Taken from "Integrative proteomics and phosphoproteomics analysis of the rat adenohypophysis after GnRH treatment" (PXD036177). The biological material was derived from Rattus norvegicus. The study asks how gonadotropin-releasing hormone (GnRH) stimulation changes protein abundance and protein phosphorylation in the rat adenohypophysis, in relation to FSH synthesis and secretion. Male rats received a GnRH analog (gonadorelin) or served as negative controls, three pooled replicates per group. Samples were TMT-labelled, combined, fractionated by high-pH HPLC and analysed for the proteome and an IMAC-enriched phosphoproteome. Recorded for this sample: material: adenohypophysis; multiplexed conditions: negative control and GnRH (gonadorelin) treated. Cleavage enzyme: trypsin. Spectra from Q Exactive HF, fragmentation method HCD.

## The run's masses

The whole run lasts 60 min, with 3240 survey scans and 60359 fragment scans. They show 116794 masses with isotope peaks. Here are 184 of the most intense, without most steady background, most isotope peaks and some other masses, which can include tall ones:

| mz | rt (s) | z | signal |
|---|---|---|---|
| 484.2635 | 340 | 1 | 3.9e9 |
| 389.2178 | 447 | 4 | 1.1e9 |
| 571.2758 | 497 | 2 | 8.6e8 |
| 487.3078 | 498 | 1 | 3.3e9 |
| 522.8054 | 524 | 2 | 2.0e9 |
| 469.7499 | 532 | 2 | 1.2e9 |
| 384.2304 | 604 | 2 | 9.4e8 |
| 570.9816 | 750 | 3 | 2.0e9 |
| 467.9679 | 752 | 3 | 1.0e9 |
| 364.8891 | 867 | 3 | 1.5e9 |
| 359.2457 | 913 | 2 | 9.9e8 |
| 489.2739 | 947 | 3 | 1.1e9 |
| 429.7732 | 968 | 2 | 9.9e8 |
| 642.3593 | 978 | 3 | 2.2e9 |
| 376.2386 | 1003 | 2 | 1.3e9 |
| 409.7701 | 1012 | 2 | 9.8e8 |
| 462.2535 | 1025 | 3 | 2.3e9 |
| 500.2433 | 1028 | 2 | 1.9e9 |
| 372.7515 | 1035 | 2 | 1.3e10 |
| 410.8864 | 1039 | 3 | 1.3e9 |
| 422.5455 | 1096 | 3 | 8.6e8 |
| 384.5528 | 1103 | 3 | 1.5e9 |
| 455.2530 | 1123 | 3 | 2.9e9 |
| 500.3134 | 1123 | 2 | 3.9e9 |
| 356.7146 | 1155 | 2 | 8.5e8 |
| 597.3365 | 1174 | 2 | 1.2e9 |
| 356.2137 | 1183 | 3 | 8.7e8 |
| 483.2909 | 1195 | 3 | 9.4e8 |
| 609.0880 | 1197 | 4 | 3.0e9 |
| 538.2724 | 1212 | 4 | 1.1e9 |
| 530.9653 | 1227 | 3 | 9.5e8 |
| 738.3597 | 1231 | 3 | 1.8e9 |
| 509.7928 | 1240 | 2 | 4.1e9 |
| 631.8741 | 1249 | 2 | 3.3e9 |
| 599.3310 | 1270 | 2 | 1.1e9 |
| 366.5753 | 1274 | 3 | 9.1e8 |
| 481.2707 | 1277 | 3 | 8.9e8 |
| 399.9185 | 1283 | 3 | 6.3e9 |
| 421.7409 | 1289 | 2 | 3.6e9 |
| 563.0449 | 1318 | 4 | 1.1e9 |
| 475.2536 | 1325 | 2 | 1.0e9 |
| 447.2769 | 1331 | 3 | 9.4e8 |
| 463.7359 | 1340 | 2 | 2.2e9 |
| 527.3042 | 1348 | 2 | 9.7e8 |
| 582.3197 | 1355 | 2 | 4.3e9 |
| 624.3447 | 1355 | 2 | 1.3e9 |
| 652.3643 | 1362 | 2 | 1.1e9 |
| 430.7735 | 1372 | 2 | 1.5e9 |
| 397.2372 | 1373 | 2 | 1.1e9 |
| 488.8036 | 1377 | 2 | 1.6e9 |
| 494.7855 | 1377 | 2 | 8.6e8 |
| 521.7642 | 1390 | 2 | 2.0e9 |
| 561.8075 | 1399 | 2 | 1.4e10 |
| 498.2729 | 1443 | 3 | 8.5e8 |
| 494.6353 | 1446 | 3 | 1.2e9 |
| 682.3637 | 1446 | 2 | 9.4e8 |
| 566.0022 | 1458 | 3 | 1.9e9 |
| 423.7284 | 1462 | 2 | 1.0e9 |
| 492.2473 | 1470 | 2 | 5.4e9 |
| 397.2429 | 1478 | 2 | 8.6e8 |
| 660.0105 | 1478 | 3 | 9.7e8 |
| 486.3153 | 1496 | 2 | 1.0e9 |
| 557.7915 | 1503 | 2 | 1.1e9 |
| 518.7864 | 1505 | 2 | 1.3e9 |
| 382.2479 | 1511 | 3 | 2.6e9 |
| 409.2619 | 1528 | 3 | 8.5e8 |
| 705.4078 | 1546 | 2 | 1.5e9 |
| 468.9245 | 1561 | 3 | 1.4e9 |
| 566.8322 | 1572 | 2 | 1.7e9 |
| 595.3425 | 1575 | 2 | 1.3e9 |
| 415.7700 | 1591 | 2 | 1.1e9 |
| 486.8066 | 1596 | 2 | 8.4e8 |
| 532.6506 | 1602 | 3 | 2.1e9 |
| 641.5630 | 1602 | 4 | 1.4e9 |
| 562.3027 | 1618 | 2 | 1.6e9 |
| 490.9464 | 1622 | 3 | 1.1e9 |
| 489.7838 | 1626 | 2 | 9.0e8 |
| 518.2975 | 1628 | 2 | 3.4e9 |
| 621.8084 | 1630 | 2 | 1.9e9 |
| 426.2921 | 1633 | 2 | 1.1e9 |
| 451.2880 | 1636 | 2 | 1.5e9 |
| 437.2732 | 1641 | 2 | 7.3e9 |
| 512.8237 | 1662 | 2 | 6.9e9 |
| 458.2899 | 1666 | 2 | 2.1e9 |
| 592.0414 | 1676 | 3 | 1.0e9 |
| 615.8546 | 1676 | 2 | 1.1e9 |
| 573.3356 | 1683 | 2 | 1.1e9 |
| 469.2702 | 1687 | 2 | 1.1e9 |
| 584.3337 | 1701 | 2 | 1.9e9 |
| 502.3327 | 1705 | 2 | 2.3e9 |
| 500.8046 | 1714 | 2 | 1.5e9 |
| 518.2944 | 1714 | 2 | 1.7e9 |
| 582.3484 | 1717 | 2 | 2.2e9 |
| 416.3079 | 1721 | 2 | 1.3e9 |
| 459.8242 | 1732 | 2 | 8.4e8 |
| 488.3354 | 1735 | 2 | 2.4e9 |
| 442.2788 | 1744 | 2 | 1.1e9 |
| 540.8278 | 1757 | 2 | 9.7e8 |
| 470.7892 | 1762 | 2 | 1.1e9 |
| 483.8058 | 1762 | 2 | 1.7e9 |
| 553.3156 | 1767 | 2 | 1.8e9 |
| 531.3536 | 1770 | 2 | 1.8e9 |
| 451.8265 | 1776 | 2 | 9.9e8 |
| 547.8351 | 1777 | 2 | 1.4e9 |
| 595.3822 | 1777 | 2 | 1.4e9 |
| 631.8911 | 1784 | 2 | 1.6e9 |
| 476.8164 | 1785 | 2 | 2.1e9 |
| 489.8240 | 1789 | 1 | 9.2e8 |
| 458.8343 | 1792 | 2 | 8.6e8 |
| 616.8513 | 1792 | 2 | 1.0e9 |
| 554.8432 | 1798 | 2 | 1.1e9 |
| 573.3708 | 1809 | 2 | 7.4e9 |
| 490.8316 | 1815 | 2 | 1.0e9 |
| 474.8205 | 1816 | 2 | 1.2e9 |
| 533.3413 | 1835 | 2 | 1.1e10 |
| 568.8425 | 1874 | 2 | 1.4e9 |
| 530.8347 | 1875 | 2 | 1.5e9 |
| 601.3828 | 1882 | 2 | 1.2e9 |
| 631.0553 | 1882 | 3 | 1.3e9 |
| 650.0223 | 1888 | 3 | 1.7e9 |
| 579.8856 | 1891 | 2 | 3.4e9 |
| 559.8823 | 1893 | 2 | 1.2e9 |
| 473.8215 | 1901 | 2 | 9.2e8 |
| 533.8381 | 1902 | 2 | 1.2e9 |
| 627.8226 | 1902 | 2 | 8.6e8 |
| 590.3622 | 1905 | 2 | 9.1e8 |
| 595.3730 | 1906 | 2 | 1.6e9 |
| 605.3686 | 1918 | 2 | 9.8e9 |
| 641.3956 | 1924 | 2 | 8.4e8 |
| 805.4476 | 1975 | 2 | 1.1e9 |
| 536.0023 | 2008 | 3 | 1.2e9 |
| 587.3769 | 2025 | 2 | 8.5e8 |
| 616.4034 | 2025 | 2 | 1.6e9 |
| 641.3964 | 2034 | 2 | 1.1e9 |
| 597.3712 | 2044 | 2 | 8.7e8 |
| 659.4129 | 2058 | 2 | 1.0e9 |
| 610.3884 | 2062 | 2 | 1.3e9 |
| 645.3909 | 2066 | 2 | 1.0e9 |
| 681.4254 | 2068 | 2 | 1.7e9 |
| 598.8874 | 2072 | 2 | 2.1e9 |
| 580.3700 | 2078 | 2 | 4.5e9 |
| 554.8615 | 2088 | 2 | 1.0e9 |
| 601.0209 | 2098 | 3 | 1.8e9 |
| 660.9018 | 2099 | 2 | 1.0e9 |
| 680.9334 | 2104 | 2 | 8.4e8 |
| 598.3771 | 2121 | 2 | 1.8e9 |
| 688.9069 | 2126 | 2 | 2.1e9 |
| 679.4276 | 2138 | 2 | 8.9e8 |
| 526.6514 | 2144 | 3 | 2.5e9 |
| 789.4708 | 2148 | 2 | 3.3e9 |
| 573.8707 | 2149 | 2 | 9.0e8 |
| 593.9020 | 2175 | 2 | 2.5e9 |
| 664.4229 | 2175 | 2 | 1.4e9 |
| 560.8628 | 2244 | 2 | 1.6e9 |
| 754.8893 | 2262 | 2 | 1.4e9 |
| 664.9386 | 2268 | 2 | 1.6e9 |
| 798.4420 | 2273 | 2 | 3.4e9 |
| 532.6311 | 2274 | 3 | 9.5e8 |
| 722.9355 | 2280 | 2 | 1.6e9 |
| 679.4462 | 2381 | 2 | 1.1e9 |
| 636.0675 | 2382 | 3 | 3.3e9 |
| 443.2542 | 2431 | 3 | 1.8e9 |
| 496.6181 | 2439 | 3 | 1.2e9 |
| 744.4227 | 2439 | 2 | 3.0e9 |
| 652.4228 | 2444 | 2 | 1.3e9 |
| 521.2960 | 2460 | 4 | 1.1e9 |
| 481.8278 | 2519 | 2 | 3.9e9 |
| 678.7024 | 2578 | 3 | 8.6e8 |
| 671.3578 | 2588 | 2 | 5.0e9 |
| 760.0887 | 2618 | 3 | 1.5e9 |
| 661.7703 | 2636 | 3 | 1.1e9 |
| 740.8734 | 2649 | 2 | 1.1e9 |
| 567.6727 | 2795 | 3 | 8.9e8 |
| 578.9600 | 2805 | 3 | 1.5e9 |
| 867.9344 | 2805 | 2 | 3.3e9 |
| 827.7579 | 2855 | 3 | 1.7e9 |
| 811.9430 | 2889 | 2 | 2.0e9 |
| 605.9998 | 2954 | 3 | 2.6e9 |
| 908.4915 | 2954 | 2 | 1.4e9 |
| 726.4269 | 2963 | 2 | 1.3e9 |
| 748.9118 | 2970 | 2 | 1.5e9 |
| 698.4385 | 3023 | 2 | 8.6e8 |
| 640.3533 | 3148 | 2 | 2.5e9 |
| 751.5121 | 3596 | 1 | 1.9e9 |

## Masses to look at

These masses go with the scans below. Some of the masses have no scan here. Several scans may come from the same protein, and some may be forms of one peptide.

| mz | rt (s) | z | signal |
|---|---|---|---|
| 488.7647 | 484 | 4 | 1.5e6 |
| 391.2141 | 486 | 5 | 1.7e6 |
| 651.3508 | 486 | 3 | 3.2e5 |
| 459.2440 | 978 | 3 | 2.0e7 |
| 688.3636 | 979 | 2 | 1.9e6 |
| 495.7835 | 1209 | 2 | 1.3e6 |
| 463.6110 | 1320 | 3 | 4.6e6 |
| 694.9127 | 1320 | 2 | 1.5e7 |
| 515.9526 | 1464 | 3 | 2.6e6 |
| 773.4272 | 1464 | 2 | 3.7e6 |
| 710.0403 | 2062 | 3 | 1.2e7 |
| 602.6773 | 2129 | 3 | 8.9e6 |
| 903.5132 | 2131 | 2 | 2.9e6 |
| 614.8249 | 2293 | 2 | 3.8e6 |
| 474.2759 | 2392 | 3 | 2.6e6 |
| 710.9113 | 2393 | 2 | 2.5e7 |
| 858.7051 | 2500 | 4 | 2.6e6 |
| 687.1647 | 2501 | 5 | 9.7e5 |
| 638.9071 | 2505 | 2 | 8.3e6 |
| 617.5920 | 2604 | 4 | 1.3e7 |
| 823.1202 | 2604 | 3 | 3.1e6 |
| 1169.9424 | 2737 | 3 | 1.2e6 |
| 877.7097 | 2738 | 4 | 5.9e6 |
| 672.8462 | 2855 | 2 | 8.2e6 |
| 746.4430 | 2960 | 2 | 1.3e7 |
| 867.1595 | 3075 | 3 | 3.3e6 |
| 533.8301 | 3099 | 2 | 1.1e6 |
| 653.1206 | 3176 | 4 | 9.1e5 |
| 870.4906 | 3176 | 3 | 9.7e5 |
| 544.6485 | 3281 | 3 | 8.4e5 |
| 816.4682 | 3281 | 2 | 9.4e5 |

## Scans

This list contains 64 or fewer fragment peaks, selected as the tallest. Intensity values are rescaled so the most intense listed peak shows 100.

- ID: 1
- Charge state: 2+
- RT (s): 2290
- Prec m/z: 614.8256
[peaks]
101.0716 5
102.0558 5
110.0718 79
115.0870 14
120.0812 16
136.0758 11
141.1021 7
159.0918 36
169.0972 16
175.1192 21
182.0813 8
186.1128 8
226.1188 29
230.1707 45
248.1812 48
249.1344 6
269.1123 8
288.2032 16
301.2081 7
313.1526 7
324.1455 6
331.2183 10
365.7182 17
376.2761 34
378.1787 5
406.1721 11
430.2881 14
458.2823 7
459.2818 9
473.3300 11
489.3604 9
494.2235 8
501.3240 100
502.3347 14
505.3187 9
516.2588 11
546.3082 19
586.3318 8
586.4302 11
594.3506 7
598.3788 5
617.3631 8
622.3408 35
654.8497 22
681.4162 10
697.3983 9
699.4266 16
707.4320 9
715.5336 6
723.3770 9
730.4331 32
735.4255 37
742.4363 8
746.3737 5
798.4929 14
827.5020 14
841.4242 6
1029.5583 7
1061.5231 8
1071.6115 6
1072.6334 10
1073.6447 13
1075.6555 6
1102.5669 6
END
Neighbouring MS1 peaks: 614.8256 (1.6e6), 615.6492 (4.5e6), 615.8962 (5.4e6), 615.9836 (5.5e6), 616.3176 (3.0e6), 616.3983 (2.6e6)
Best match: (+229.16)-AGTYLPQSY [0.75]
From: Integral membrane protein 2B (Itm2b, Q5XIE8), if the peptide is right
Matched peaks: 182.0813 y1 +Y, 269.1123 y2 +S, 494.2235 y4 +PQ, 301.2081 b1 +(+229.16)-A, 459.2818 b3 +GT, 622.3408 b4 +Y, 735.4255 b5 +L, 1029.5583 b8-H2O, 707.4320 a5, 101.0716 imm Q, 136.0758 imm Y, 230.1707 whole tag

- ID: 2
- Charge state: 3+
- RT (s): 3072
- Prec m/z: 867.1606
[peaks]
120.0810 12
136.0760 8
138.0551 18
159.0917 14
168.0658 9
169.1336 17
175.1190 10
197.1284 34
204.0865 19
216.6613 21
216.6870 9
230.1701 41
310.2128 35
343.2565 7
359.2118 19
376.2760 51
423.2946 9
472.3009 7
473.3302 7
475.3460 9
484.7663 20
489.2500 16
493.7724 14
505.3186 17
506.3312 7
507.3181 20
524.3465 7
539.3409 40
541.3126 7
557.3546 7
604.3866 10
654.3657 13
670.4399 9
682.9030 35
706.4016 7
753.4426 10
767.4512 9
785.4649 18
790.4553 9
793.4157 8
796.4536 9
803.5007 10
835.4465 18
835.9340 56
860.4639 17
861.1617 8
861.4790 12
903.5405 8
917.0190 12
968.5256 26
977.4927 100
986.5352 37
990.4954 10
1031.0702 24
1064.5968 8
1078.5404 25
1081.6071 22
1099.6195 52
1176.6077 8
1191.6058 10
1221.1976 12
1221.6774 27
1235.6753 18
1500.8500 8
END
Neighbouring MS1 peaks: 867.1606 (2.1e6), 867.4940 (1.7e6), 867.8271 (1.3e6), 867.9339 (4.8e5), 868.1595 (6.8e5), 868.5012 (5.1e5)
Best match: (+229.16)-VVELDNSIPVLLTPSGNDMK(+229.16) [0.90]
From: Vacuolar protein sorting 13 homolog A (Vps13a, A0A8I5ZVN0)
Matched peaks: 376.2760 y1 +K(+229.16), 507.3181 y2 +M, 793.4157 y5 +GND, 977.4927 y7 +PS, 489.2500 y7++, 1078.5404 y8 +T, 1191.6058 y9 +L, 1500.8500 y12 +PVL, 557.3546 b3 +(+229.16)-VVE, 670.4399 b4 +L, 785.4649 b5 +D, 986.5352 b7 +NS, 1099.6195 b8 +I, 539.3409 b3-H2O, 767.4512 b5-H2O, 968.5256 b7-H2O, 1081.6071 b8-H2O, 861.1617 prec-H2O+++, 861.4790 prec-NH3+++, 169.1336 internal PV-CO, 197.1284 internal PV, 310.2128 internal IPV, 423.2946 internal IPVL, 524.3465 internal PVLLT, 230.1701 whole tag

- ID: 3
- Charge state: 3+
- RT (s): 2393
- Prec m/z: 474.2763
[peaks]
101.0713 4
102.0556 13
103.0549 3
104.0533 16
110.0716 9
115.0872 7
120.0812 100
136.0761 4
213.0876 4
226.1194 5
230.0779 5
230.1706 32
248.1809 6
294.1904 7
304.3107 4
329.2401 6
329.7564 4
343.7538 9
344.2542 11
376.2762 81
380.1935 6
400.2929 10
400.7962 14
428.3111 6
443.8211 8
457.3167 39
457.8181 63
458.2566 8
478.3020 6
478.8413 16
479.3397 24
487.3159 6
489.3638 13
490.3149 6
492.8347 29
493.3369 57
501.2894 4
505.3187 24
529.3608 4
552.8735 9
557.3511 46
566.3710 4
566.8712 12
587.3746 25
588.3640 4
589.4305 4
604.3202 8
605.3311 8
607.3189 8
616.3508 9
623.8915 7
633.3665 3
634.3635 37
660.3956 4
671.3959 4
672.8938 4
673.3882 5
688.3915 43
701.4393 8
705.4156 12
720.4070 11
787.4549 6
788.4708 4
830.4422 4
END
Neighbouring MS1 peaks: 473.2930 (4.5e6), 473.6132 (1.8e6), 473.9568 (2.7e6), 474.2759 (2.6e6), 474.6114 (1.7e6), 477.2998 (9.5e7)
Best match: (+229.16)-VVEMVEEK(+229.16) [0.99]
From: La ribonucleoprotein 1, translational regulator (Larp1, A0A8I6GJC3)
Matched peaks: 376.2762 y1 +K(+229.16), 505.3187 y2 +E, 634.3635 y3 +E, 329.2401 b1 +(+229.16)-V, 428.3111 b2 +V, 557.3511 b3 +E, 688.3915 b4 +M, 787.4549 b5 +V, 616.3508 y3-H2O, 529.3608 a3, 660.3956 a4, 102.0556 imm E, 104.0533 imm M, 230.1706 whole tag

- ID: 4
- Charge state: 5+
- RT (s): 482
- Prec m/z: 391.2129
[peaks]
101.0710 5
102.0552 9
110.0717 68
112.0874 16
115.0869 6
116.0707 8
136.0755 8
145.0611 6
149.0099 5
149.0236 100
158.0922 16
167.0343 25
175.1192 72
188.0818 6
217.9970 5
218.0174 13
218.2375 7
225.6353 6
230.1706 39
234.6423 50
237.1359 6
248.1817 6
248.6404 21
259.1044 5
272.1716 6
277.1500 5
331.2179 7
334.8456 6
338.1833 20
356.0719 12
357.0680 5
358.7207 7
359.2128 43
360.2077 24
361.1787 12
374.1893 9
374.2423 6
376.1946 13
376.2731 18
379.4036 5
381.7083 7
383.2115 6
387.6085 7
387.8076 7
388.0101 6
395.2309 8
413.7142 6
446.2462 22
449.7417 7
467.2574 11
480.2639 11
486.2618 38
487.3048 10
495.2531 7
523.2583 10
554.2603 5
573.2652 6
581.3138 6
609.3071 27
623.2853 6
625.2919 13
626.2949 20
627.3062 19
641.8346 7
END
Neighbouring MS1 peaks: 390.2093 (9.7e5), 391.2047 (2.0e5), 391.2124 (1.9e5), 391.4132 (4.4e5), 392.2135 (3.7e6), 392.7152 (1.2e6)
Best match: (+229.16)-EHGSEK(+229.16)PRPDADR [0.99]
From: Integrator complex subunit 13 (Ints13, A0A8I5ZWB2)
Matched peaks: 175.1192 y1 +R, 361.1787 y3 +AD, 573.2652 y5 +PD, 413.7142 y7++ +PR, 395.2309 y8+++ +K(+229.16), 467.2574 y10+++ +SE, 486.2618 y11+++ +G, 359.2128 b1 +(+229.16)-E, 248.6404 b2++ +H, 277.1500 b3++ +G, 158.0922 y1-NH3, 331.2179 a1, 387.6085 prec-H2O^5, 387.8076 prec-NH3^5, 102.0552 imm E, 110.0717 imm H, 112.0874 imm R-NH3, 230.1706 whole tag, 388.0101 prec-NH3^5 iso1

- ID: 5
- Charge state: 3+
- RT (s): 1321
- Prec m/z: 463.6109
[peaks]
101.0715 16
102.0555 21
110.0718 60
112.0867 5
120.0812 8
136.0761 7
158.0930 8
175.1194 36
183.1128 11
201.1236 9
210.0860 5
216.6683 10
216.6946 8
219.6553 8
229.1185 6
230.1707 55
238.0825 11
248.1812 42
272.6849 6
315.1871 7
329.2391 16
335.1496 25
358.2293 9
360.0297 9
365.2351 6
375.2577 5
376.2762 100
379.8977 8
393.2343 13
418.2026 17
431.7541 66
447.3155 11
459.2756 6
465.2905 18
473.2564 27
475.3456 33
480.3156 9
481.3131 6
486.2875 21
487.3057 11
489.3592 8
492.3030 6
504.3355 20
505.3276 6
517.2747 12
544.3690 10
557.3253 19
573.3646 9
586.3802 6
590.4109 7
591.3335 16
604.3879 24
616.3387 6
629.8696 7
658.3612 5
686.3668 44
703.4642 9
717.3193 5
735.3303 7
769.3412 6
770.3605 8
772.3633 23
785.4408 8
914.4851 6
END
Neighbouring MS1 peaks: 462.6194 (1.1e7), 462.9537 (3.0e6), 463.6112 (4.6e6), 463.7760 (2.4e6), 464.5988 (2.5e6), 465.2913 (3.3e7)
Best match: (+229.16)-QQAEVEVK(+229.16) [0.99]
From: Vacuolar protein sorting 13 homolog A (Vps13a, A0A8I5ZVN0)
Matched peaks: 376.2762 y1 +K(+229.16), 475.3456 y2 +V, 604.3879 y3 +E, 358.2293 b1 +(+229.16)-Q, 486.2875 b2 +Q, 557.3253 b3 +A, 686.3668 b4 +E, 785.4408 b5 +V, 914.4851 b6 +E, 586.3802 y3-H2O, 101.0715 imm Q, 102.0555 imm E, 230.1707 whole tag

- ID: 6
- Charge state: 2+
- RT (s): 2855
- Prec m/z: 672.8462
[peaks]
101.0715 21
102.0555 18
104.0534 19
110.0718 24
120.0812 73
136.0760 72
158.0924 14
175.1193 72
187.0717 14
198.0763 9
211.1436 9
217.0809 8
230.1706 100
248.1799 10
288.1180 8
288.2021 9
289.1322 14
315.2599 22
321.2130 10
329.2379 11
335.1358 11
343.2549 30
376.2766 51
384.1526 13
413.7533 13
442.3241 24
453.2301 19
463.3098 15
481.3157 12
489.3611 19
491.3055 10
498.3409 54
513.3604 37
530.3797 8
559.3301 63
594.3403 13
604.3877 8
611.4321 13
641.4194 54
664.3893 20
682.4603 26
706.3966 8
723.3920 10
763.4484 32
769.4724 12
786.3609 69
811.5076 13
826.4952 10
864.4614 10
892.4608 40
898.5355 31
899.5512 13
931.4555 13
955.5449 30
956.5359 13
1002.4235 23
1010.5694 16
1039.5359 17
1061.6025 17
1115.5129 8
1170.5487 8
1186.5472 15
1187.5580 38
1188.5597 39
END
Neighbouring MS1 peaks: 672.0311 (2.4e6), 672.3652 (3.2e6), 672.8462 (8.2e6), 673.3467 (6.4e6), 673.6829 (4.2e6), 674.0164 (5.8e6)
Best match: (+229.16)-ITDFGEFMR [0.99]
From: Integrator complex subunit 13 (Ints13, A0A8I5ZWB2)
Matched peaks: 175.1193 y1 +R, 453.2301 y3 +FM, 786.3609 y6 +FGE, 1002.4235 y8 +TD, 343.2549 b1 +(+229.16)-I, 559.3301 b3 +TD, 706.3966 b4 +F, 892.4608 b6 +GE, 1039.5359 b7 +F, 158.0924 y1-NH3, 289.1322 y2-NH3, 315.2599 a1, 864.4614 a6, 102.0555 imm E, 104.0534 imm M, 120.0812 imm F, 230.1706 whole tag
Probably co-isolated: (+229.16)-VLAQQGEYSEAIPILR, 3+, precursor 672.72. Ions: 288.2021 y2, 442.3241 b2, 498.3409 y4, 513.3604 b3, 641.4194 b4, 682.4603 y6, 769.4724 b5, 811.5076 y7, 826.4952 b6, 898.5355 y8, 955.5449 b7, 1061.6025 y9

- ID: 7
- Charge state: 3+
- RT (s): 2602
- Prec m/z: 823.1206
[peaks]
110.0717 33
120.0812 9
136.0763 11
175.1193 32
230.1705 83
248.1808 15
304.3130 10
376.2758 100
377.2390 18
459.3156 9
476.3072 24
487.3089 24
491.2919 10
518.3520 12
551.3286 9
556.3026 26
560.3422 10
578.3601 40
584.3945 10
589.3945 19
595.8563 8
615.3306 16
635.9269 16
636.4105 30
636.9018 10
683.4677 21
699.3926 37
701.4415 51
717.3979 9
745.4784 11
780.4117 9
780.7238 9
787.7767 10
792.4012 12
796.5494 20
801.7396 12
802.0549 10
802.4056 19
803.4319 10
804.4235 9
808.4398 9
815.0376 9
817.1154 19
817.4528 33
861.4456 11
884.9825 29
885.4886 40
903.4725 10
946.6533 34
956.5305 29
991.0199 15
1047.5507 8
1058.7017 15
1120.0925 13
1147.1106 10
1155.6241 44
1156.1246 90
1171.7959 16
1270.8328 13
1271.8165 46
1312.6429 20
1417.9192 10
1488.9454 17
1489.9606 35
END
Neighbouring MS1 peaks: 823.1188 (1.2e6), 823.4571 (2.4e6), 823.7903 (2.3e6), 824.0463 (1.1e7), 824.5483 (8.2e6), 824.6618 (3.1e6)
Best match: (+229.16)-SGLPDVK(+229.16)PSGASLEDIMHR [0.90]
From: Vacuolar protein sorting 13 homolog A (Vps13a, A0A8I5ZVN0)
Matched peaks: 175.1193 y1 +R, 556.3026 y4 +IMH, 1312.6429 y12, 884.9825 y14++ +VK(+229.16), 991.0199 y16++ +PD, 1047.5507 y17++ +L, 487.3089 b3 +(+229.16)-SGL, 699.3926 b5 +PD, 578.3601 b7++ +VK(+229.16), 956.5305 b15++, 1147.1106 b18++ +IMH, 459.3156 a3, 817.1154 prec-H2O+++, 817.4528 prec-NH3+++, 110.0717 imm H, 230.1705 whole tag, 885.4886 y14++ iso1
Probably co-isolated: (+229.16)-FVIK(+229.16)PIDK(+229.16), 2+, precursor 824.05. Ions: 376.2758 y1, 476.3072 b2, 589.3945 b3, 701.4415 y4, 946.6533 b4, 1058.7017 y5, 1271.8165 b7

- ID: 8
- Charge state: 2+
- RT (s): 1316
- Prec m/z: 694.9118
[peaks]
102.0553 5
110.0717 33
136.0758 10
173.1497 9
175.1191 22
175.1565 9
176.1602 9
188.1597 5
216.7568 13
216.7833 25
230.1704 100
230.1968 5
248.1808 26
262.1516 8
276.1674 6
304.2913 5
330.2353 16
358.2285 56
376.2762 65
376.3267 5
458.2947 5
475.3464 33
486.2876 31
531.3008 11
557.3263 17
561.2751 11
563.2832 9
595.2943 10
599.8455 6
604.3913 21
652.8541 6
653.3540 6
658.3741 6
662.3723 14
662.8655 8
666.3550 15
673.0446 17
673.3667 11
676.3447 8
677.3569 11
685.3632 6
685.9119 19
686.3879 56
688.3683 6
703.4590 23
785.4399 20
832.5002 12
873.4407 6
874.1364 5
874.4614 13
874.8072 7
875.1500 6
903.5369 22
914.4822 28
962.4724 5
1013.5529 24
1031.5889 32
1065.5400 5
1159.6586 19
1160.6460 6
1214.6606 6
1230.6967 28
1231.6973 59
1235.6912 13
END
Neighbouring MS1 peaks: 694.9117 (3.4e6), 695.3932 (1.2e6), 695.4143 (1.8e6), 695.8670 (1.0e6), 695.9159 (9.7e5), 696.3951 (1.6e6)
The same neutral mass as scan 5, at another charge and at about the same time. The peaks in common include scan 5's b1, b2, b3, b5, b6, y1, y2 and y3.
Best match: (+229.16)-QQAEVEVK(+229.16) [0.99]
From: Vacuolar protein sorting 13 homolog A (Vps13a, A0A8I5ZVN0)
Matched peaks: 376.2762 y1 +K(+229.16), 475.3464 y2 +V, 604.3913 y3 +E, 703.4590 y4 +V, 832.5002 y5 +E, 903.5369 y6 +A, 1031.5889 y7 +Q, 358.2285 b1 +(+229.16)-Q, 486.2876 b2 +Q, 557.3263 b3 +A, 785.4399 b5 +EV, 914.4822 b6 +E, 1013.5529 b7 +V, 330.2353 a1, 458.2947 a2, 685.9119 prec-H2O++, 102.0553 imm E, 230.1704 whole tag

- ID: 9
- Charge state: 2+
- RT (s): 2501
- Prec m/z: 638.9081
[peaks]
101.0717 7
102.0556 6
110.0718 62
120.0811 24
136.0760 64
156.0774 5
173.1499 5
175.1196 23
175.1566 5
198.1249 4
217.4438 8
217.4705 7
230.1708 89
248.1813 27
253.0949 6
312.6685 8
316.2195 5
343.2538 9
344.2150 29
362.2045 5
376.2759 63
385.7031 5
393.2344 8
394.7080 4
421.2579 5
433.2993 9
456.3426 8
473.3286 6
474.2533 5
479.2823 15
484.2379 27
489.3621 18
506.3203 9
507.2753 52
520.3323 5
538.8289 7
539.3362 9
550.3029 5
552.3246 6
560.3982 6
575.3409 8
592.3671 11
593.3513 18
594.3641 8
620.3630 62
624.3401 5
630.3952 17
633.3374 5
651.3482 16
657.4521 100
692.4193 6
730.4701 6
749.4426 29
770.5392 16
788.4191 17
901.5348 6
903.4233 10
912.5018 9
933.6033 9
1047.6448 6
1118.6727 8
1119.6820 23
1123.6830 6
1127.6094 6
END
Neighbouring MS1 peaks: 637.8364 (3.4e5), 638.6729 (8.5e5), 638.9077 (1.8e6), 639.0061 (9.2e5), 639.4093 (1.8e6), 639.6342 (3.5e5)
Best match: (+229.16)-NYLPALK(+229.16) [0.99]
From: Vacuolar protein sorting 13 homolog A (Vps13a, A0A8I5ZVN0)
Matched peaks: 376.2759 y1 +K(+229.16), 489.3621 y2 +L, 560.3982 y3 +A, 657.4521 y4 +P, 770.5392 y5 +L, 933.6033 y6 +Y, 344.2150 b1 +(+229.16)-N, 507.2753 b2 +Y, 620.3630 b3 +L, 901.5348 b6 +PAL, 316.2195 a1, 479.2823 a2, 592.3671 a3, 630.3952 prec-NH3++, 136.0760 imm Y, 230.1708 whole tag

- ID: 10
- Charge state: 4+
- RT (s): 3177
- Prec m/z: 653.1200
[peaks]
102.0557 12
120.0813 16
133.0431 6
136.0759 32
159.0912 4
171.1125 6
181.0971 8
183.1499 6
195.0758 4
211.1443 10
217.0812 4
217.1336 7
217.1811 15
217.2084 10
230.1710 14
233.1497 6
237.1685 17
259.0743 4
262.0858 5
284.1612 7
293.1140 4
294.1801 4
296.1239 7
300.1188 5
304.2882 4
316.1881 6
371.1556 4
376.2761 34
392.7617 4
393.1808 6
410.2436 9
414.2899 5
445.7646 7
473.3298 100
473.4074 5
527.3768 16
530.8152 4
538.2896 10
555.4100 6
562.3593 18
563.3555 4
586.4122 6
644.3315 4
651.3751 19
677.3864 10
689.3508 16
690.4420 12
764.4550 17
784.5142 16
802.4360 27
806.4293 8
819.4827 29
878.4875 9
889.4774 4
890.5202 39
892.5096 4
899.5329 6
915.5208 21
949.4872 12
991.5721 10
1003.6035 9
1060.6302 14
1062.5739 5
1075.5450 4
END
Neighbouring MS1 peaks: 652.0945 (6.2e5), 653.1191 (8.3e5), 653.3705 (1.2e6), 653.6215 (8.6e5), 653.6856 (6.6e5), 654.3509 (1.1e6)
Best match: (+229.16)-ALLYEAIGYSETAVDPTLPK(+229.16) [0.99]
From: Vacuolar protein sorting 13 homolog A (Vps13a, A0A8I5ZVN0)
Matched peaks: 376.2761 y1 +K(+229.16), 473.3298 y2 +P, 237.1685 y2++, 586.4122 y3 +L, 784.5142 y5 +PT, 392.7617 y5++, 899.5329 y6 +D, 414.2899 b2 +(+229.16)-AL, 527.3768 b3 +L, 690.4420 b4 +Y, 819.4827 b5 +E, 890.5202 b6 +A, 1003.6035 b7 +I, 1060.6302 b8 +G, 171.1125 internal IG, 183.1499 internal LP-CO, 211.1443 internal LP, 217.0812 internal SE, 293.1140 internal YE, 102.0557 imm E, 136.0759 imm Y, 230.1710 whole tag

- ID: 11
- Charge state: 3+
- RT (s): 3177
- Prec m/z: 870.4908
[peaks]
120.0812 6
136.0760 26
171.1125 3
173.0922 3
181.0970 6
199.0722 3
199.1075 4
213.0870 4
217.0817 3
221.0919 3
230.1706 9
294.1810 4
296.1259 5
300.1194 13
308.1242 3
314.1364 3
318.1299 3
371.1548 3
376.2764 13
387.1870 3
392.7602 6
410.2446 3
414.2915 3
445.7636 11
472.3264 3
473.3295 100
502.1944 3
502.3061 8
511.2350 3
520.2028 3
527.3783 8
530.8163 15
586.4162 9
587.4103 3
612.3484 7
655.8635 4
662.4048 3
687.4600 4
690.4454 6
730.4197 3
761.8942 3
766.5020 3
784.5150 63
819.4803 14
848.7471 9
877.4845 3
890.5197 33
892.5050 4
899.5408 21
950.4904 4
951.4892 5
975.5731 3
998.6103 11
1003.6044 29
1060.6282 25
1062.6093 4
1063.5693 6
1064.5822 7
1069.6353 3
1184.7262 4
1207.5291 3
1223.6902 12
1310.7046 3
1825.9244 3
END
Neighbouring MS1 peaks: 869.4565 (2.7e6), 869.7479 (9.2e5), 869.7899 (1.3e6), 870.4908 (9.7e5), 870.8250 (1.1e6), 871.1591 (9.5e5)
The same neutral mass as scan 10, in a different charge state and at about the same time. Shared peaks include scan 10's b7, b8, y1, y2, y3, y5, y5++ and y6.
Best match: (+229.16)-ALLYEAIGYSETAVDPTLPK(+229.16) [0.99]
From: Vacuolar protein sorting 13 homolog A (Vps13a, A0A8I5ZVN0)
Matched peaks: 376.2764 y1 +K(+229.16), 473.3295 y2 +P, 586.4162 y3 +L, 687.4600 y4 +T, 784.5150 y5 +P, 392.7602 y5++, 899.5408 y6 +D, 998.6103 y7 +V, 414.2915 b2 +(+229.16)-AL, 527.3783 b3 +L, 690.4454 b4 +Y, 819.4803 b5 +E, 890.5197 b6 +A, 1003.6044 b7 +I, 1060.6282 b8 +G, 1223.6902 b9 +Y, 766.5020 y5-H2O, 171.1125 internal IG, 173.0922 internal TA, 181.0970 internal PT-H2O, 199.0722 internal SE-H2O, 199.1075 internal PT, 213.0870 internal DP, 217.0817 internal SE, 221.0919 internal GY, 296.1259 internal DPT-H2O, 300.1194 internal SET-H2O, 308.1242 internal GYS, 314.1364 internal DPT, 318.1299 internal SET, 387.1870 internal TAVD, 136.0760 imm Y, 230.1706 whole tag

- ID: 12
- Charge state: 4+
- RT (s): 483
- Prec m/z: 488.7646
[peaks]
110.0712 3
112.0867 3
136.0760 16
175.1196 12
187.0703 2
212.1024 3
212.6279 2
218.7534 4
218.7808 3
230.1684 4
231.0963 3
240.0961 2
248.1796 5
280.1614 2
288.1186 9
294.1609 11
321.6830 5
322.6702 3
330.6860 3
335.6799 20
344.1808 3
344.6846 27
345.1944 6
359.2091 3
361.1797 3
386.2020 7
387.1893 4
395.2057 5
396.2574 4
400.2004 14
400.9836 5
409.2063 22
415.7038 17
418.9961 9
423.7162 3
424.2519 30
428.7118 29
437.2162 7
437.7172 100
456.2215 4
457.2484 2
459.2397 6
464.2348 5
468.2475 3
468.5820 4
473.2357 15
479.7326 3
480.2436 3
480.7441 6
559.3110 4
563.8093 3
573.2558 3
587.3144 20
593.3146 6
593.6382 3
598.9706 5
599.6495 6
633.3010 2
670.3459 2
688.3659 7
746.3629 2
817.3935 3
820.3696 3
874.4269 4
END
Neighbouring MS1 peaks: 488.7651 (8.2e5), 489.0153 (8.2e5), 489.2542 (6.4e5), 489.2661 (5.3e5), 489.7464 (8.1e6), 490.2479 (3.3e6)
Same neutral mass as scan 4, at another charge and at about the same time. The peaks in common include that scan's b1, y1, y3 and y5.
Best match: (+229.16)-EHGSEK(+229.16)PRPDADR [0.90]
From: Integrator complex subunit 13 (Ints13, A0A8I5ZWB2)
Matched peaks: 175.1196 y1 +R, 361.1797 y3 +AD, 573.2558 y5 +PD, 359.2091 b1 +(+229.16)-E, 563.8093 b6++, 593.3146 b12+++, 110.0712 imm H, 112.0867 imm R-NH3, 230.1684 whole tag

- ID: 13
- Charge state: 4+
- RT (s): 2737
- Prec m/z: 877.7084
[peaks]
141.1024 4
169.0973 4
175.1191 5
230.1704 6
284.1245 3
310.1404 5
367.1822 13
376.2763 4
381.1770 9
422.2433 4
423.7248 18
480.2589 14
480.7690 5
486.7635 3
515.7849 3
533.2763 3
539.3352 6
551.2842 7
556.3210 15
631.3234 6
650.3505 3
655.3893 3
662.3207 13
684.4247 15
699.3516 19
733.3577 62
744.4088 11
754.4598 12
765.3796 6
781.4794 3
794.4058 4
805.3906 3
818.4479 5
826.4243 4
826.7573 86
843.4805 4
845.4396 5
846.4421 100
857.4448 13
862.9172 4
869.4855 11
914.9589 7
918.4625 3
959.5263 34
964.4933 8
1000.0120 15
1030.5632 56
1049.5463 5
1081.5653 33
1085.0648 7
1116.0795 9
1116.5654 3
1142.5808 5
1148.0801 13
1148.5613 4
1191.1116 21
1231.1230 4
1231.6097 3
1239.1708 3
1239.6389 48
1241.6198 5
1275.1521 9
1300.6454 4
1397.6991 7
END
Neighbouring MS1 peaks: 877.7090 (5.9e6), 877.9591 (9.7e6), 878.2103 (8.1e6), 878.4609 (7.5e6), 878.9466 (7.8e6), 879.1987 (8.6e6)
Best match: (+229.16)-SSEEALIAPPDAVAVDC(+57.02)K(+229.16)DPDDVVPVGQR [0.99]
From: Integral membrane protein 2B (Itm2b, Q5XIE8)
Matched peaks: 175.1191 y1 +R, 556.3210 y5, 655.3893 y6 +V, 754.4598 y7 +V, 869.4855 y8 +D, 1081.5653 y10 +PD, 857.4448 y13++ +C(+57.02)K(+229.16)D, 914.9589 y14++ +D, 964.4933 y15++ +V, 1000.0120 y16++ +A, 1049.5463 y17++ +V, 1085.0648 y18++ +A, 1142.5808 y19++ +D, 1191.1116 y20++ +P, 794.4058 y20+++, 1239.6389 y21++ +P, 826.7573 y21+++, 1275.1521 y22++ +A, 533.2763 b3 +(+229.16)-SSE, 662.3207 b4 +E, 733.3577 b5 +A, 846.4421 b6 +L, 959.5263 b7 +I, 1030.5632 b8 +A, 1231.1230 y21-NH3++, 818.4479 a6, 141.1024 internal AP-CO, 169.0973 internal AP, 284.1245 internal PDA, 310.1404 internal PPD, 381.1770 internal APPD, 551.2842 internal PPDAVA, 230.1704 whole tag

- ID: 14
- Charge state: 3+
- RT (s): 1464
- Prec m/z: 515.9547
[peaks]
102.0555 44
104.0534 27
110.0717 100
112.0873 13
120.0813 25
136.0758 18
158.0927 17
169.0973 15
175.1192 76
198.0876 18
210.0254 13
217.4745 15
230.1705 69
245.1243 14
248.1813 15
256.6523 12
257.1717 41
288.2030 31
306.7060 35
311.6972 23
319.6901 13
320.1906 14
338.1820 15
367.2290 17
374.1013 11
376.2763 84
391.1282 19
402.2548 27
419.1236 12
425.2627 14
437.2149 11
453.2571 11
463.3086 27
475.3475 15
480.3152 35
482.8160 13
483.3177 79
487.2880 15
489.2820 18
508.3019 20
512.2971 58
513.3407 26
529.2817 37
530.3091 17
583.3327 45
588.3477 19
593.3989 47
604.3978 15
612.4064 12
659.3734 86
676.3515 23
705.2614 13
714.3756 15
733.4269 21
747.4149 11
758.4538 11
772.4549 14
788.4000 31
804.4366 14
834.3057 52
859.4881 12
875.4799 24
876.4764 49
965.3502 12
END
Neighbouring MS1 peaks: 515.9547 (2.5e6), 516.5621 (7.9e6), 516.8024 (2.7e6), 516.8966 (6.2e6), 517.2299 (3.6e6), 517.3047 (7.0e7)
Best match: (+229.16)-ATQEEVAVNVTR [0.99]
From: Dedicator of cytokinesis 9 (Dock9, F1LSM8)
Matched peaks: 175.1192 y1 +R, 489.2820 y4 +NVT, 588.3477 y5 +V, 758.4538 y7 +VA, 402.2548 b2 +(+229.16)-AT, 530.3091 b3 +Q, 788.4000 b5 +EE, 158.0927 y1-NH3, 102.0555 imm E, 112.0873 imm R-NH3, 230.1705 whole tag

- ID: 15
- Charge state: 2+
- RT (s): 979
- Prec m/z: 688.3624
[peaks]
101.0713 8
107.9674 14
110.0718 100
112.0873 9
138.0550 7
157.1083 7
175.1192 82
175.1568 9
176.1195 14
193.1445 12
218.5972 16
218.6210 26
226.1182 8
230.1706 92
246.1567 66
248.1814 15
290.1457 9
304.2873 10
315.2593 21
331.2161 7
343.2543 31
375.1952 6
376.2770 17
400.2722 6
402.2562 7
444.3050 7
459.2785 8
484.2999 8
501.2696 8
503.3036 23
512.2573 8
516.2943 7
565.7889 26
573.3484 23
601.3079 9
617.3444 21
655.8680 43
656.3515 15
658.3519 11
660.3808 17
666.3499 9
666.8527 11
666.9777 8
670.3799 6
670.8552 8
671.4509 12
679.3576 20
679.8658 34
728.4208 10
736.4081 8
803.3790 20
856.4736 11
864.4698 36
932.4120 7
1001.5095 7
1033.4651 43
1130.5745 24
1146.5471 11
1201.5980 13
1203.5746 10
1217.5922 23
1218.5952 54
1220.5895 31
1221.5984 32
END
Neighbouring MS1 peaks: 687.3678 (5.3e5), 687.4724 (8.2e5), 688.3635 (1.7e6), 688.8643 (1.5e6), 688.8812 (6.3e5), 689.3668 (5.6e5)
Best match: (+229.16)-ITEYQHEAR [0.99]
From: Integrator complex subunit 13 (Ints13, A0A8I5ZWB2)
Matched peaks: 175.1192 y1 +R, 246.1567 y2 +A, 375.1952 y3 +E, 512.2573 y4 +H, 803.3790 y6 +YQ, 932.4120 y7 +E, 1033.4651 y8 +T, 343.2543 b1 +(+229.16)-I, 444.3050 b2 +T, 573.3484 b3 +E, 736.4081 b4 +Y, 864.4698 b5 +Q, 1001.5095 b6 +H, 501.2696 b6++, 1130.5745 b7 +E, 565.7889 b7++, 1201.5980 b8 +A, 601.3079 b8++, 157.1083 y1-H2O, 315.2593 a1, 679.3576 prec-H2O++, 101.0713 imm Q, 110.0718 imm H, 112.0873 imm R-NH3, 230.1706 whole tag

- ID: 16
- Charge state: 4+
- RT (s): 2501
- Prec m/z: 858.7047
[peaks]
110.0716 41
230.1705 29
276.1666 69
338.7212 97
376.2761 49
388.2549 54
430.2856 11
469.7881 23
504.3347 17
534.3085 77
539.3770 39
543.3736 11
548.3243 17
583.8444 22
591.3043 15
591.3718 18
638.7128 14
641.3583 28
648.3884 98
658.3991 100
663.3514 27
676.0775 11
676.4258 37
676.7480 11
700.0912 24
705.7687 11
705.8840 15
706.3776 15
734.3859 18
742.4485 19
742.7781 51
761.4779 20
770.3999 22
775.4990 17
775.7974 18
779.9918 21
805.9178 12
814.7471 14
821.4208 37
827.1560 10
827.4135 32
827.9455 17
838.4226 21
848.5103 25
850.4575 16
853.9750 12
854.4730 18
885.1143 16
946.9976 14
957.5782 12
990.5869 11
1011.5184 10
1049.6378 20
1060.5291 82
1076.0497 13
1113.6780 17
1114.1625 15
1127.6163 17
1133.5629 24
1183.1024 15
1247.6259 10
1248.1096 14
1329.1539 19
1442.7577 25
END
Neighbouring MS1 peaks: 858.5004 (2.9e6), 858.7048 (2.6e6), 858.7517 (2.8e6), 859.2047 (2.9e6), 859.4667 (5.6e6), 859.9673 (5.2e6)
Best match: (+229.16)-LPVHVYEVDEEADK(+229.16)DEDAASLGSQK(+229.16) [0.99]
From: Dedicator of cytokinesis 9 (Dock9, F1LSM8)
Matched peaks: 376.2761 y1 +K(+229.16), 504.3347 y2 +Q, 591.3718 y3 +S, 648.3884 y4 +G, 761.4779 y5 +L, 848.5103 y6 +S, 990.5869 y8 +AA, 853.9750 y12++, 946.9976 y14++ +AD, 1011.5184 y15++ +E, 1076.0497 y16++ +E, 1133.5629 y17++ +D, 1183.1024 y18++ +V, 1247.6259 y19++ +E, 1329.1539 y20++ +Y, 539.3770 b3 +(+229.16)-LPV, 676.4258 b4 +H, 338.7212 b4++, 775.4990 b5 +V, 388.2549 b5++, 469.7881 b6++ +Y, 534.3085 b7++ +E, 583.8444 b8++ +V, 641.3583 b9++ +D, 705.8840 b10++ +E, 770.3999 b11++ +E, 805.9178 b12++ +A, 814.7471 b17+++, 838.4226 b18+++ +A, 1248.1096 b18-H2O++, 110.0716 imm H, 230.1705 whole tag, 854.4730 y12++ iso1

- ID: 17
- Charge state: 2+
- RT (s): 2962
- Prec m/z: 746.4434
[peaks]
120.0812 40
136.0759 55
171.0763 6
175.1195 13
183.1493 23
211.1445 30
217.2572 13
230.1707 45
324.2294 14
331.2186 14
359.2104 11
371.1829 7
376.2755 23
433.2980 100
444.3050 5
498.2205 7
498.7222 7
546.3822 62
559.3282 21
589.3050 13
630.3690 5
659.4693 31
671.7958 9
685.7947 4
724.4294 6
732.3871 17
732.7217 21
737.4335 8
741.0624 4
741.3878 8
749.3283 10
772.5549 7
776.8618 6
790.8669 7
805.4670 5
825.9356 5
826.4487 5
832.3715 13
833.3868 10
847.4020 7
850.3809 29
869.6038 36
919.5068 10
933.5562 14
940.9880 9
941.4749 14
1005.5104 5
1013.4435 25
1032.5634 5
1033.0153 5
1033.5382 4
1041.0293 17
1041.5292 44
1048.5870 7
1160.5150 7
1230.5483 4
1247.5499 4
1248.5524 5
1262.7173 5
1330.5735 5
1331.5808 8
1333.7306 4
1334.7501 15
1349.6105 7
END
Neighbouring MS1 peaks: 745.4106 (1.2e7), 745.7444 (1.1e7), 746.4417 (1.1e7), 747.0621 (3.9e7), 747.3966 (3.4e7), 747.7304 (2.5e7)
Best match: (+229.16)-TLDVFNITIAR [0.75]
From: Vacuolar protein sorting 13 homolog A (Vps13a, A0A8I5ZVN0), if the peptide is right
Matched peaks: 175.1195 y1 +R, 933.5562 y8, 1048.5870 y9 +D, 331.2186 b1 +(+229.16)-T, 444.3050 b2 +L, 559.3282 b3 +D, 805.4670 b5 +VF, 919.5068 b6 +N, 737.4335 prec-H2O++, 120.0812 imm F, 230.1707 whole tag

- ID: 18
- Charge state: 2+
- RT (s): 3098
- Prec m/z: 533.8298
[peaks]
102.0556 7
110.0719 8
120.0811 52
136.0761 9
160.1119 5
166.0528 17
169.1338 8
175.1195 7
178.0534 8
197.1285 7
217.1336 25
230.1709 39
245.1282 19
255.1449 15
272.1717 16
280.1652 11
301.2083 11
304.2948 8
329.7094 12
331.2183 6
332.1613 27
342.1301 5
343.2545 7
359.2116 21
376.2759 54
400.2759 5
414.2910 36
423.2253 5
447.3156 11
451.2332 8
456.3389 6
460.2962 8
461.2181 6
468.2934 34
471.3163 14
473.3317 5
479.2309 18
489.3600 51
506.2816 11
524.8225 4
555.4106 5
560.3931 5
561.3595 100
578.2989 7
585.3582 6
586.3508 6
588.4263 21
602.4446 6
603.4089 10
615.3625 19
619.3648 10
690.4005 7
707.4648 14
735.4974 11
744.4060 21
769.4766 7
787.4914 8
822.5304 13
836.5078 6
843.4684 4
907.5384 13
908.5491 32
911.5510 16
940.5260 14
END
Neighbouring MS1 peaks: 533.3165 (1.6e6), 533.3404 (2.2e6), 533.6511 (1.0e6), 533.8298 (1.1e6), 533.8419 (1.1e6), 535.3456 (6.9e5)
Best match: unknown

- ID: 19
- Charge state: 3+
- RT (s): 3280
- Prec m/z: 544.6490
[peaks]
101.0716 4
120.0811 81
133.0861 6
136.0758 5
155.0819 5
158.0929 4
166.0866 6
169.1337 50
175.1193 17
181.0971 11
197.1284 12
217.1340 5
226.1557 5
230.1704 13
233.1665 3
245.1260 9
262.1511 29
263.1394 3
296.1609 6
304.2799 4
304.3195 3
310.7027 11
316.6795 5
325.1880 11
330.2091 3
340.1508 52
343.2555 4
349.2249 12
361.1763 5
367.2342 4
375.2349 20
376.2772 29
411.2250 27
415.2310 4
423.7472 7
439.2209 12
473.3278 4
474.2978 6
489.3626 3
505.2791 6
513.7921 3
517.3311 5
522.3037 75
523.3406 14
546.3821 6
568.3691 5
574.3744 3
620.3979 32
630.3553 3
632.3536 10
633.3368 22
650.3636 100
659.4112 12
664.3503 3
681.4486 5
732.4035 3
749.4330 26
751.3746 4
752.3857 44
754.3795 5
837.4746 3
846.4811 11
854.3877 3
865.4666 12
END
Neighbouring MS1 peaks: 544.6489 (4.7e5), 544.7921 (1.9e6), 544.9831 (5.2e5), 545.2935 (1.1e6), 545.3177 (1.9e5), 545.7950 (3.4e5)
Best match: (+229.16)-IMYDIFPFK(+229.16) [0.99]
From: Integrator complex subunit 13 (Ints13, A0A8I5ZWB2)
Matched peaks: 376.2772 y1 +K(+229.16), 523.3406 y2 +F, 620.3979 y3 +P, 310.7027 y3++, 343.2555 b1 +(+229.16)-I, 474.2978 b2 +M, 752.3857 b4 +YD, 865.4666 b5 +I, 837.4746 a5, 505.2791 internal IFPF, 120.0811 imm F, 136.0758 imm Y, 230.1704 whole tag

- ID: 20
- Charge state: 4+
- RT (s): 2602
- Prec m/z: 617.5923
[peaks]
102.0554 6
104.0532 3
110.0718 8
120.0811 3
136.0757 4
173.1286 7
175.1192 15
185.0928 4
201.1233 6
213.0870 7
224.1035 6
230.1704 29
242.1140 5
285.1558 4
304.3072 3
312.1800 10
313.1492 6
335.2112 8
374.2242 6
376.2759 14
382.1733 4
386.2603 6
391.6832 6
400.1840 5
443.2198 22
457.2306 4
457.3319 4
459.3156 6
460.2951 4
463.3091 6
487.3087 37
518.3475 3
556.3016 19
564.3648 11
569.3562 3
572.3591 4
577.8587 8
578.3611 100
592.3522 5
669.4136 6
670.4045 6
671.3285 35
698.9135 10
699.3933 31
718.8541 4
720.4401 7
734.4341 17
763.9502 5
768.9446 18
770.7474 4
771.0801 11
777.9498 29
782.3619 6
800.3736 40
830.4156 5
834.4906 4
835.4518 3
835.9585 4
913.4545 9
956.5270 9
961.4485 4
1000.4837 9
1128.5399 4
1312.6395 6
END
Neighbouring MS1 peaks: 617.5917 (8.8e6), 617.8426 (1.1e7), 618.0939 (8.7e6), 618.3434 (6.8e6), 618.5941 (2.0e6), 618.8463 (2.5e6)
The same neutral mass as scan 7, at another charge and at about the same time. Recurring here: that scan's b3, b5, b7++, b15++, y1, y4 and y12.
Best match: (+229.16)-SGLPDVK(+229.16)PSGASLEDIMHR [0.99]
From: Vacuolar protein sorting 13 homolog A (Vps13a, A0A8I5ZVN0)
Matched peaks: 175.1192 y1 +R, 312.1800 y2 +H, 443.2198 y3 +M, 556.3016 y4 +I, 671.3285 y5 +D, 800.3736 y6 +E, 913.4545 y7 +L, 457.2306 y7++, 1000.4837 y8 +S, 1128.5399 y10 +GA, 1312.6395 y12 +PS, 835.4518 y13++ +K(+229.16), 374.2242 b2 +(+229.16)-SG, 487.3087 b3 +L, 699.3933 b5 +PD, 578.3611 b7++ +VK(+229.16), 670.4045 b9++ +PS, 698.9135 b10++ +G, 734.4341 b11++ +A, 777.9498 b12++ +S, 834.4906 b13++ +L, 956.5270 b15++ +ED, 782.3619 y6-H2O, 391.6832 y6-H2O++, 569.3562 b7-H2O++, 768.9446 b12-H2O++, 459.3156 a3, 173.1286 internal SL-CO, 185.0928 internal PS, 201.1233 internal SL, 213.0870 internal PD, 224.1035 internal PSG-H2O, 242.1140 internal PSG, 313.1492 internal PSGA, 400.1840 internal PSGAS, 457.3319 internal VK(+229.16), 572.3591 internal DVK(+229.16), 669.4136 internal PDVK(+229.16), 102.0554 imm E, 104.0532 imm M, 110.0718 imm H, 230.1704 whole tag, 835.9585 y13++ iso1

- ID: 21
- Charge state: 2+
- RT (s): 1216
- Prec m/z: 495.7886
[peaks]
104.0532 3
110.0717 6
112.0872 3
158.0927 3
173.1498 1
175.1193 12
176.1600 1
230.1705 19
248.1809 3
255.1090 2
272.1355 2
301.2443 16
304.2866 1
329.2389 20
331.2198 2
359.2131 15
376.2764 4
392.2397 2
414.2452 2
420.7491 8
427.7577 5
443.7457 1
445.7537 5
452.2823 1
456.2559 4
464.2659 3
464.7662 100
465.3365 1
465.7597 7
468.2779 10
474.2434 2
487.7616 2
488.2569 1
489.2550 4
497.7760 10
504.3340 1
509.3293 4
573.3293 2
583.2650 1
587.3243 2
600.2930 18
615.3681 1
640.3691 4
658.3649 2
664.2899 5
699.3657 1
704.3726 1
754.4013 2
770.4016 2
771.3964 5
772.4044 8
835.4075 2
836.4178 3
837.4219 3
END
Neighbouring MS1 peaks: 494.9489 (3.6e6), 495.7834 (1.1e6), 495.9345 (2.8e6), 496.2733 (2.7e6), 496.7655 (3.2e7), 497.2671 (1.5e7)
Best match: no confident match

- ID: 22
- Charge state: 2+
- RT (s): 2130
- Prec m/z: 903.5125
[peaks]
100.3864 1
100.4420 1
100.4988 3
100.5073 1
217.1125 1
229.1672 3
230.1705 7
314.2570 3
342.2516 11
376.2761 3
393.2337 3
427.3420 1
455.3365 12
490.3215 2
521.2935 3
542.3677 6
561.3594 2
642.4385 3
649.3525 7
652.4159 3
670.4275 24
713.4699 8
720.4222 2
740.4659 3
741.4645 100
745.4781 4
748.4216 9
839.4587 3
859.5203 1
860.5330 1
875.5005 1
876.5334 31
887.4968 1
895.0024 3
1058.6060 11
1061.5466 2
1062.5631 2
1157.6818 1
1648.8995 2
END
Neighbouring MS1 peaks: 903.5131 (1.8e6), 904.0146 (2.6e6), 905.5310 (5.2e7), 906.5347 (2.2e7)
Best match: (+229.16)-YQQVPTDALANK(+229.16) [0.99]
From: La ribonucleoprotein 1, translational regulator (Larp1, A0A8I6GJC3)
Matched peaks: 376.2761 y1 +K(+229.16), 490.3215 y2 +N, 561.3594 y3 +A, 745.4781 y5 +AL, 1058.6060 y8 +PTD, 1157.6818 y9 +V, 393.2337 b1 +(+229.16)-Y, 521.2935 b2 +Q, 649.3525 b3 +Q, 748.4216 b4 +V, 1061.5466 b7 +PTD, 720.4222 a4, 895.0024 prec-NH3++, 230.1705 whole tag

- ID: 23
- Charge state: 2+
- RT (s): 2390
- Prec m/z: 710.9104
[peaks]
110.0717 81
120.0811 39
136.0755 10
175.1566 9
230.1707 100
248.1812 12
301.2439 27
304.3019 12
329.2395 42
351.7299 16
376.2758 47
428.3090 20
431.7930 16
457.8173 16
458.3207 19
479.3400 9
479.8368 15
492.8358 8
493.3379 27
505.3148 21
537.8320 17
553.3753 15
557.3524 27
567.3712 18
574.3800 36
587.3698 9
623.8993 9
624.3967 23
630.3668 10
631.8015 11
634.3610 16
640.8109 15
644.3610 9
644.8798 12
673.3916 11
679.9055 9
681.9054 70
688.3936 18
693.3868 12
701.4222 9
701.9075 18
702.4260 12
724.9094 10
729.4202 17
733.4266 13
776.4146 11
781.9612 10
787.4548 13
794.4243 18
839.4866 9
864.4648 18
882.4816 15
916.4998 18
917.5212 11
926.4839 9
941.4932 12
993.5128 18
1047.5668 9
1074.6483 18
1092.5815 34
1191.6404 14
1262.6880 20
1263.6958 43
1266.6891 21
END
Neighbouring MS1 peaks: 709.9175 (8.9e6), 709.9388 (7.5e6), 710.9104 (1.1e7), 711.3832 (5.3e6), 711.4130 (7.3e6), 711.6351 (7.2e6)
The same neutral mass as scan 3, at another charge and at about the same time. Shared peaks include scan 3's b1, b2, b3, b4, b5, y1, y2 and y3.
Best match: (+229.16)-VVEMVEEK(+229.16) [0.99]
From: La ribonucleoprotein 1, translational regulator (Larp1, A0A8I6GJC3)
Matched peaks: 376.2758 y1 +K(+229.16), 505.3148 y2 +E, 634.3610 y3 +E, 733.4266 y4 +V, 864.4648 y5 +M, 993.5128 y6 +E, 1092.5815 y7 +V, 329.2395 b1 +(+229.16)-V, 428.3090 b2 +V, 557.3524 b3 +E, 688.3936 b4 +M, 787.4548 b5 +V, 916.4998 b6 +E, 301.2439 a1, 701.9075 prec-H2O++, 230.1707 whole tag

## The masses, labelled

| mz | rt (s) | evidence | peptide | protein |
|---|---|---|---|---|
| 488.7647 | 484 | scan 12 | (+229.16)-EHGSEK(+229.16)PRPDADR | Ints13 |
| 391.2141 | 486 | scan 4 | (+229.16)-EHGSEK(+229.16)PRPDADR | Ints13 |
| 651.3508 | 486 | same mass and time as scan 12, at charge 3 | (+229.16)-EHGSEK(+229.16)PRPDADR | Ints13 |
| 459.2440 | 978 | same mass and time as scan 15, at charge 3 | (+229.16)-ITEYQHEAR | Ints13 |
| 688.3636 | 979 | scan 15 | (+229.16)-ITEYQHEAR | Ints13 |
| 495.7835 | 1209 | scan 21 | unlabelled | - |
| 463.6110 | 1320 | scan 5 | (+229.16)-QQAEVEVK(+229.16) | Vps13a |
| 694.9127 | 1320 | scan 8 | (+229.16)-QQAEVEVK(+229.16) | Vps13a |
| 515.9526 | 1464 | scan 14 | (+229.16)-ATQEEVAVNVTR | Dock9 |
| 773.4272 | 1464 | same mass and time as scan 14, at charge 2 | (+229.16)-ATQEEVAVNVTR | Dock9 |
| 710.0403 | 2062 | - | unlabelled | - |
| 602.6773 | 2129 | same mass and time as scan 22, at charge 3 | (+229.16)-YQQVPTDALANK(+229.16) | Larp1 |
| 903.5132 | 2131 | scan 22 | (+229.16)-YQQVPTDALANK(+229.16) | Larp1 |
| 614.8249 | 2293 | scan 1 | (+229.16)-AGTYLPQSY (uncertain) | Itm2b, if the peptide is right |
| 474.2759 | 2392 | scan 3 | (+229.16)-VVEMVEEK(+229.16) | Larp1 |
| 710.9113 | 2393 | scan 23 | (+229.16)-VVEMVEEK(+229.16) | Larp1 |
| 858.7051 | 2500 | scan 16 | (+229.16)-LPVHVYEVDEEADK(+229.16)DEDAASLGSQK(+229.16) | Dock9 |
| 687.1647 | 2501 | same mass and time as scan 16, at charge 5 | (+229.16)-LPVHVYEVDEEADK(+229.16)DEDAASLGSQK(+229.16) | Dock9 |
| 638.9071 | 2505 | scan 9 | (+229.16)-NYLPALK(+229.16) | Vps13a |
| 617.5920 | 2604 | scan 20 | (+229.16)-SGLPDVK(+229.16)PSGASLEDIMHR | Vps13a |
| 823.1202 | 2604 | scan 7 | (+229.16)-SGLPDVK(+229.16)PSGASLEDIMHR | Vps13a |
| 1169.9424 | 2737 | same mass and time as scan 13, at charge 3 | (+229.16)-SSEEALIAPPDAVAVDC(+57.02)K(+229.16)DPDDVVPVGQR | Itm2b |
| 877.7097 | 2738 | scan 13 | (+229.16)-SSEEALIAPPDAVAVDC(+57.02)K(+229.16)DPDDVVPVGQR | Itm2b |
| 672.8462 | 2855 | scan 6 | (+229.16)-ITDFGEFMR | Ints13 |
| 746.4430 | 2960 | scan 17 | (+229.16)-TLDVFNITIAR (uncertain) | Vps13a, if the peptide is right |
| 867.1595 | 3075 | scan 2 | (+229.16)-VVELDNSIPVLLTPSGNDMK(+229.16) | Vps13a |
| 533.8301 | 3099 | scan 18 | unlabelled | - |
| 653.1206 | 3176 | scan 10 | (+229.16)-ALLYEAIGYSETAVDPTLPK(+229.16) | Vps13a |
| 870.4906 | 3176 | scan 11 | (+229.16)-ALLYEAIGYSETAVDPTLPK(+229.16) | Vps13a |
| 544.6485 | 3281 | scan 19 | (+229.16)-IMYDIFPFK(+229.16) | Ints13 |
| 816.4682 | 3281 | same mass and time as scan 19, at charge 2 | (+229.16)-IMYDIFPFK(+229.16) | Ints13 |

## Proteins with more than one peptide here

- Scans 2, 5, 7, 8, 9, 10, 11 and 20: 5 peptides of Vacuolar protein sorting 13 homolog A (Vps13a, A0A8I5ZVN0). These scans cover residues 403-410, 463-482, 684-702, 3009-3028 and 3040-3046 of its 3456 residues. Scan 17 may belong here too.
- Scans 3, 22 and 23: 2 peptides of La ribonucleoprotein 1, translational regulator (Larp1, A0A8I6GJC3). These scans cover residues 573-580 and 851-862 of its 1204 residues.
- Scans 4, 6, 12, 15 and 19: 4 peptides of Integrator complex subunit 13 (Ints13, A0A8I5ZWB2). These scans cover residues 65-73, 136-144, 415-423 and 590-602 of its 732 residues.
- Scans 14 and 16: 2 peptides of Dedicator of cytokinesis 9 (Dock9, F1LSM8). These scans cover residues 147-171 and 879-890 of its 2116 residues.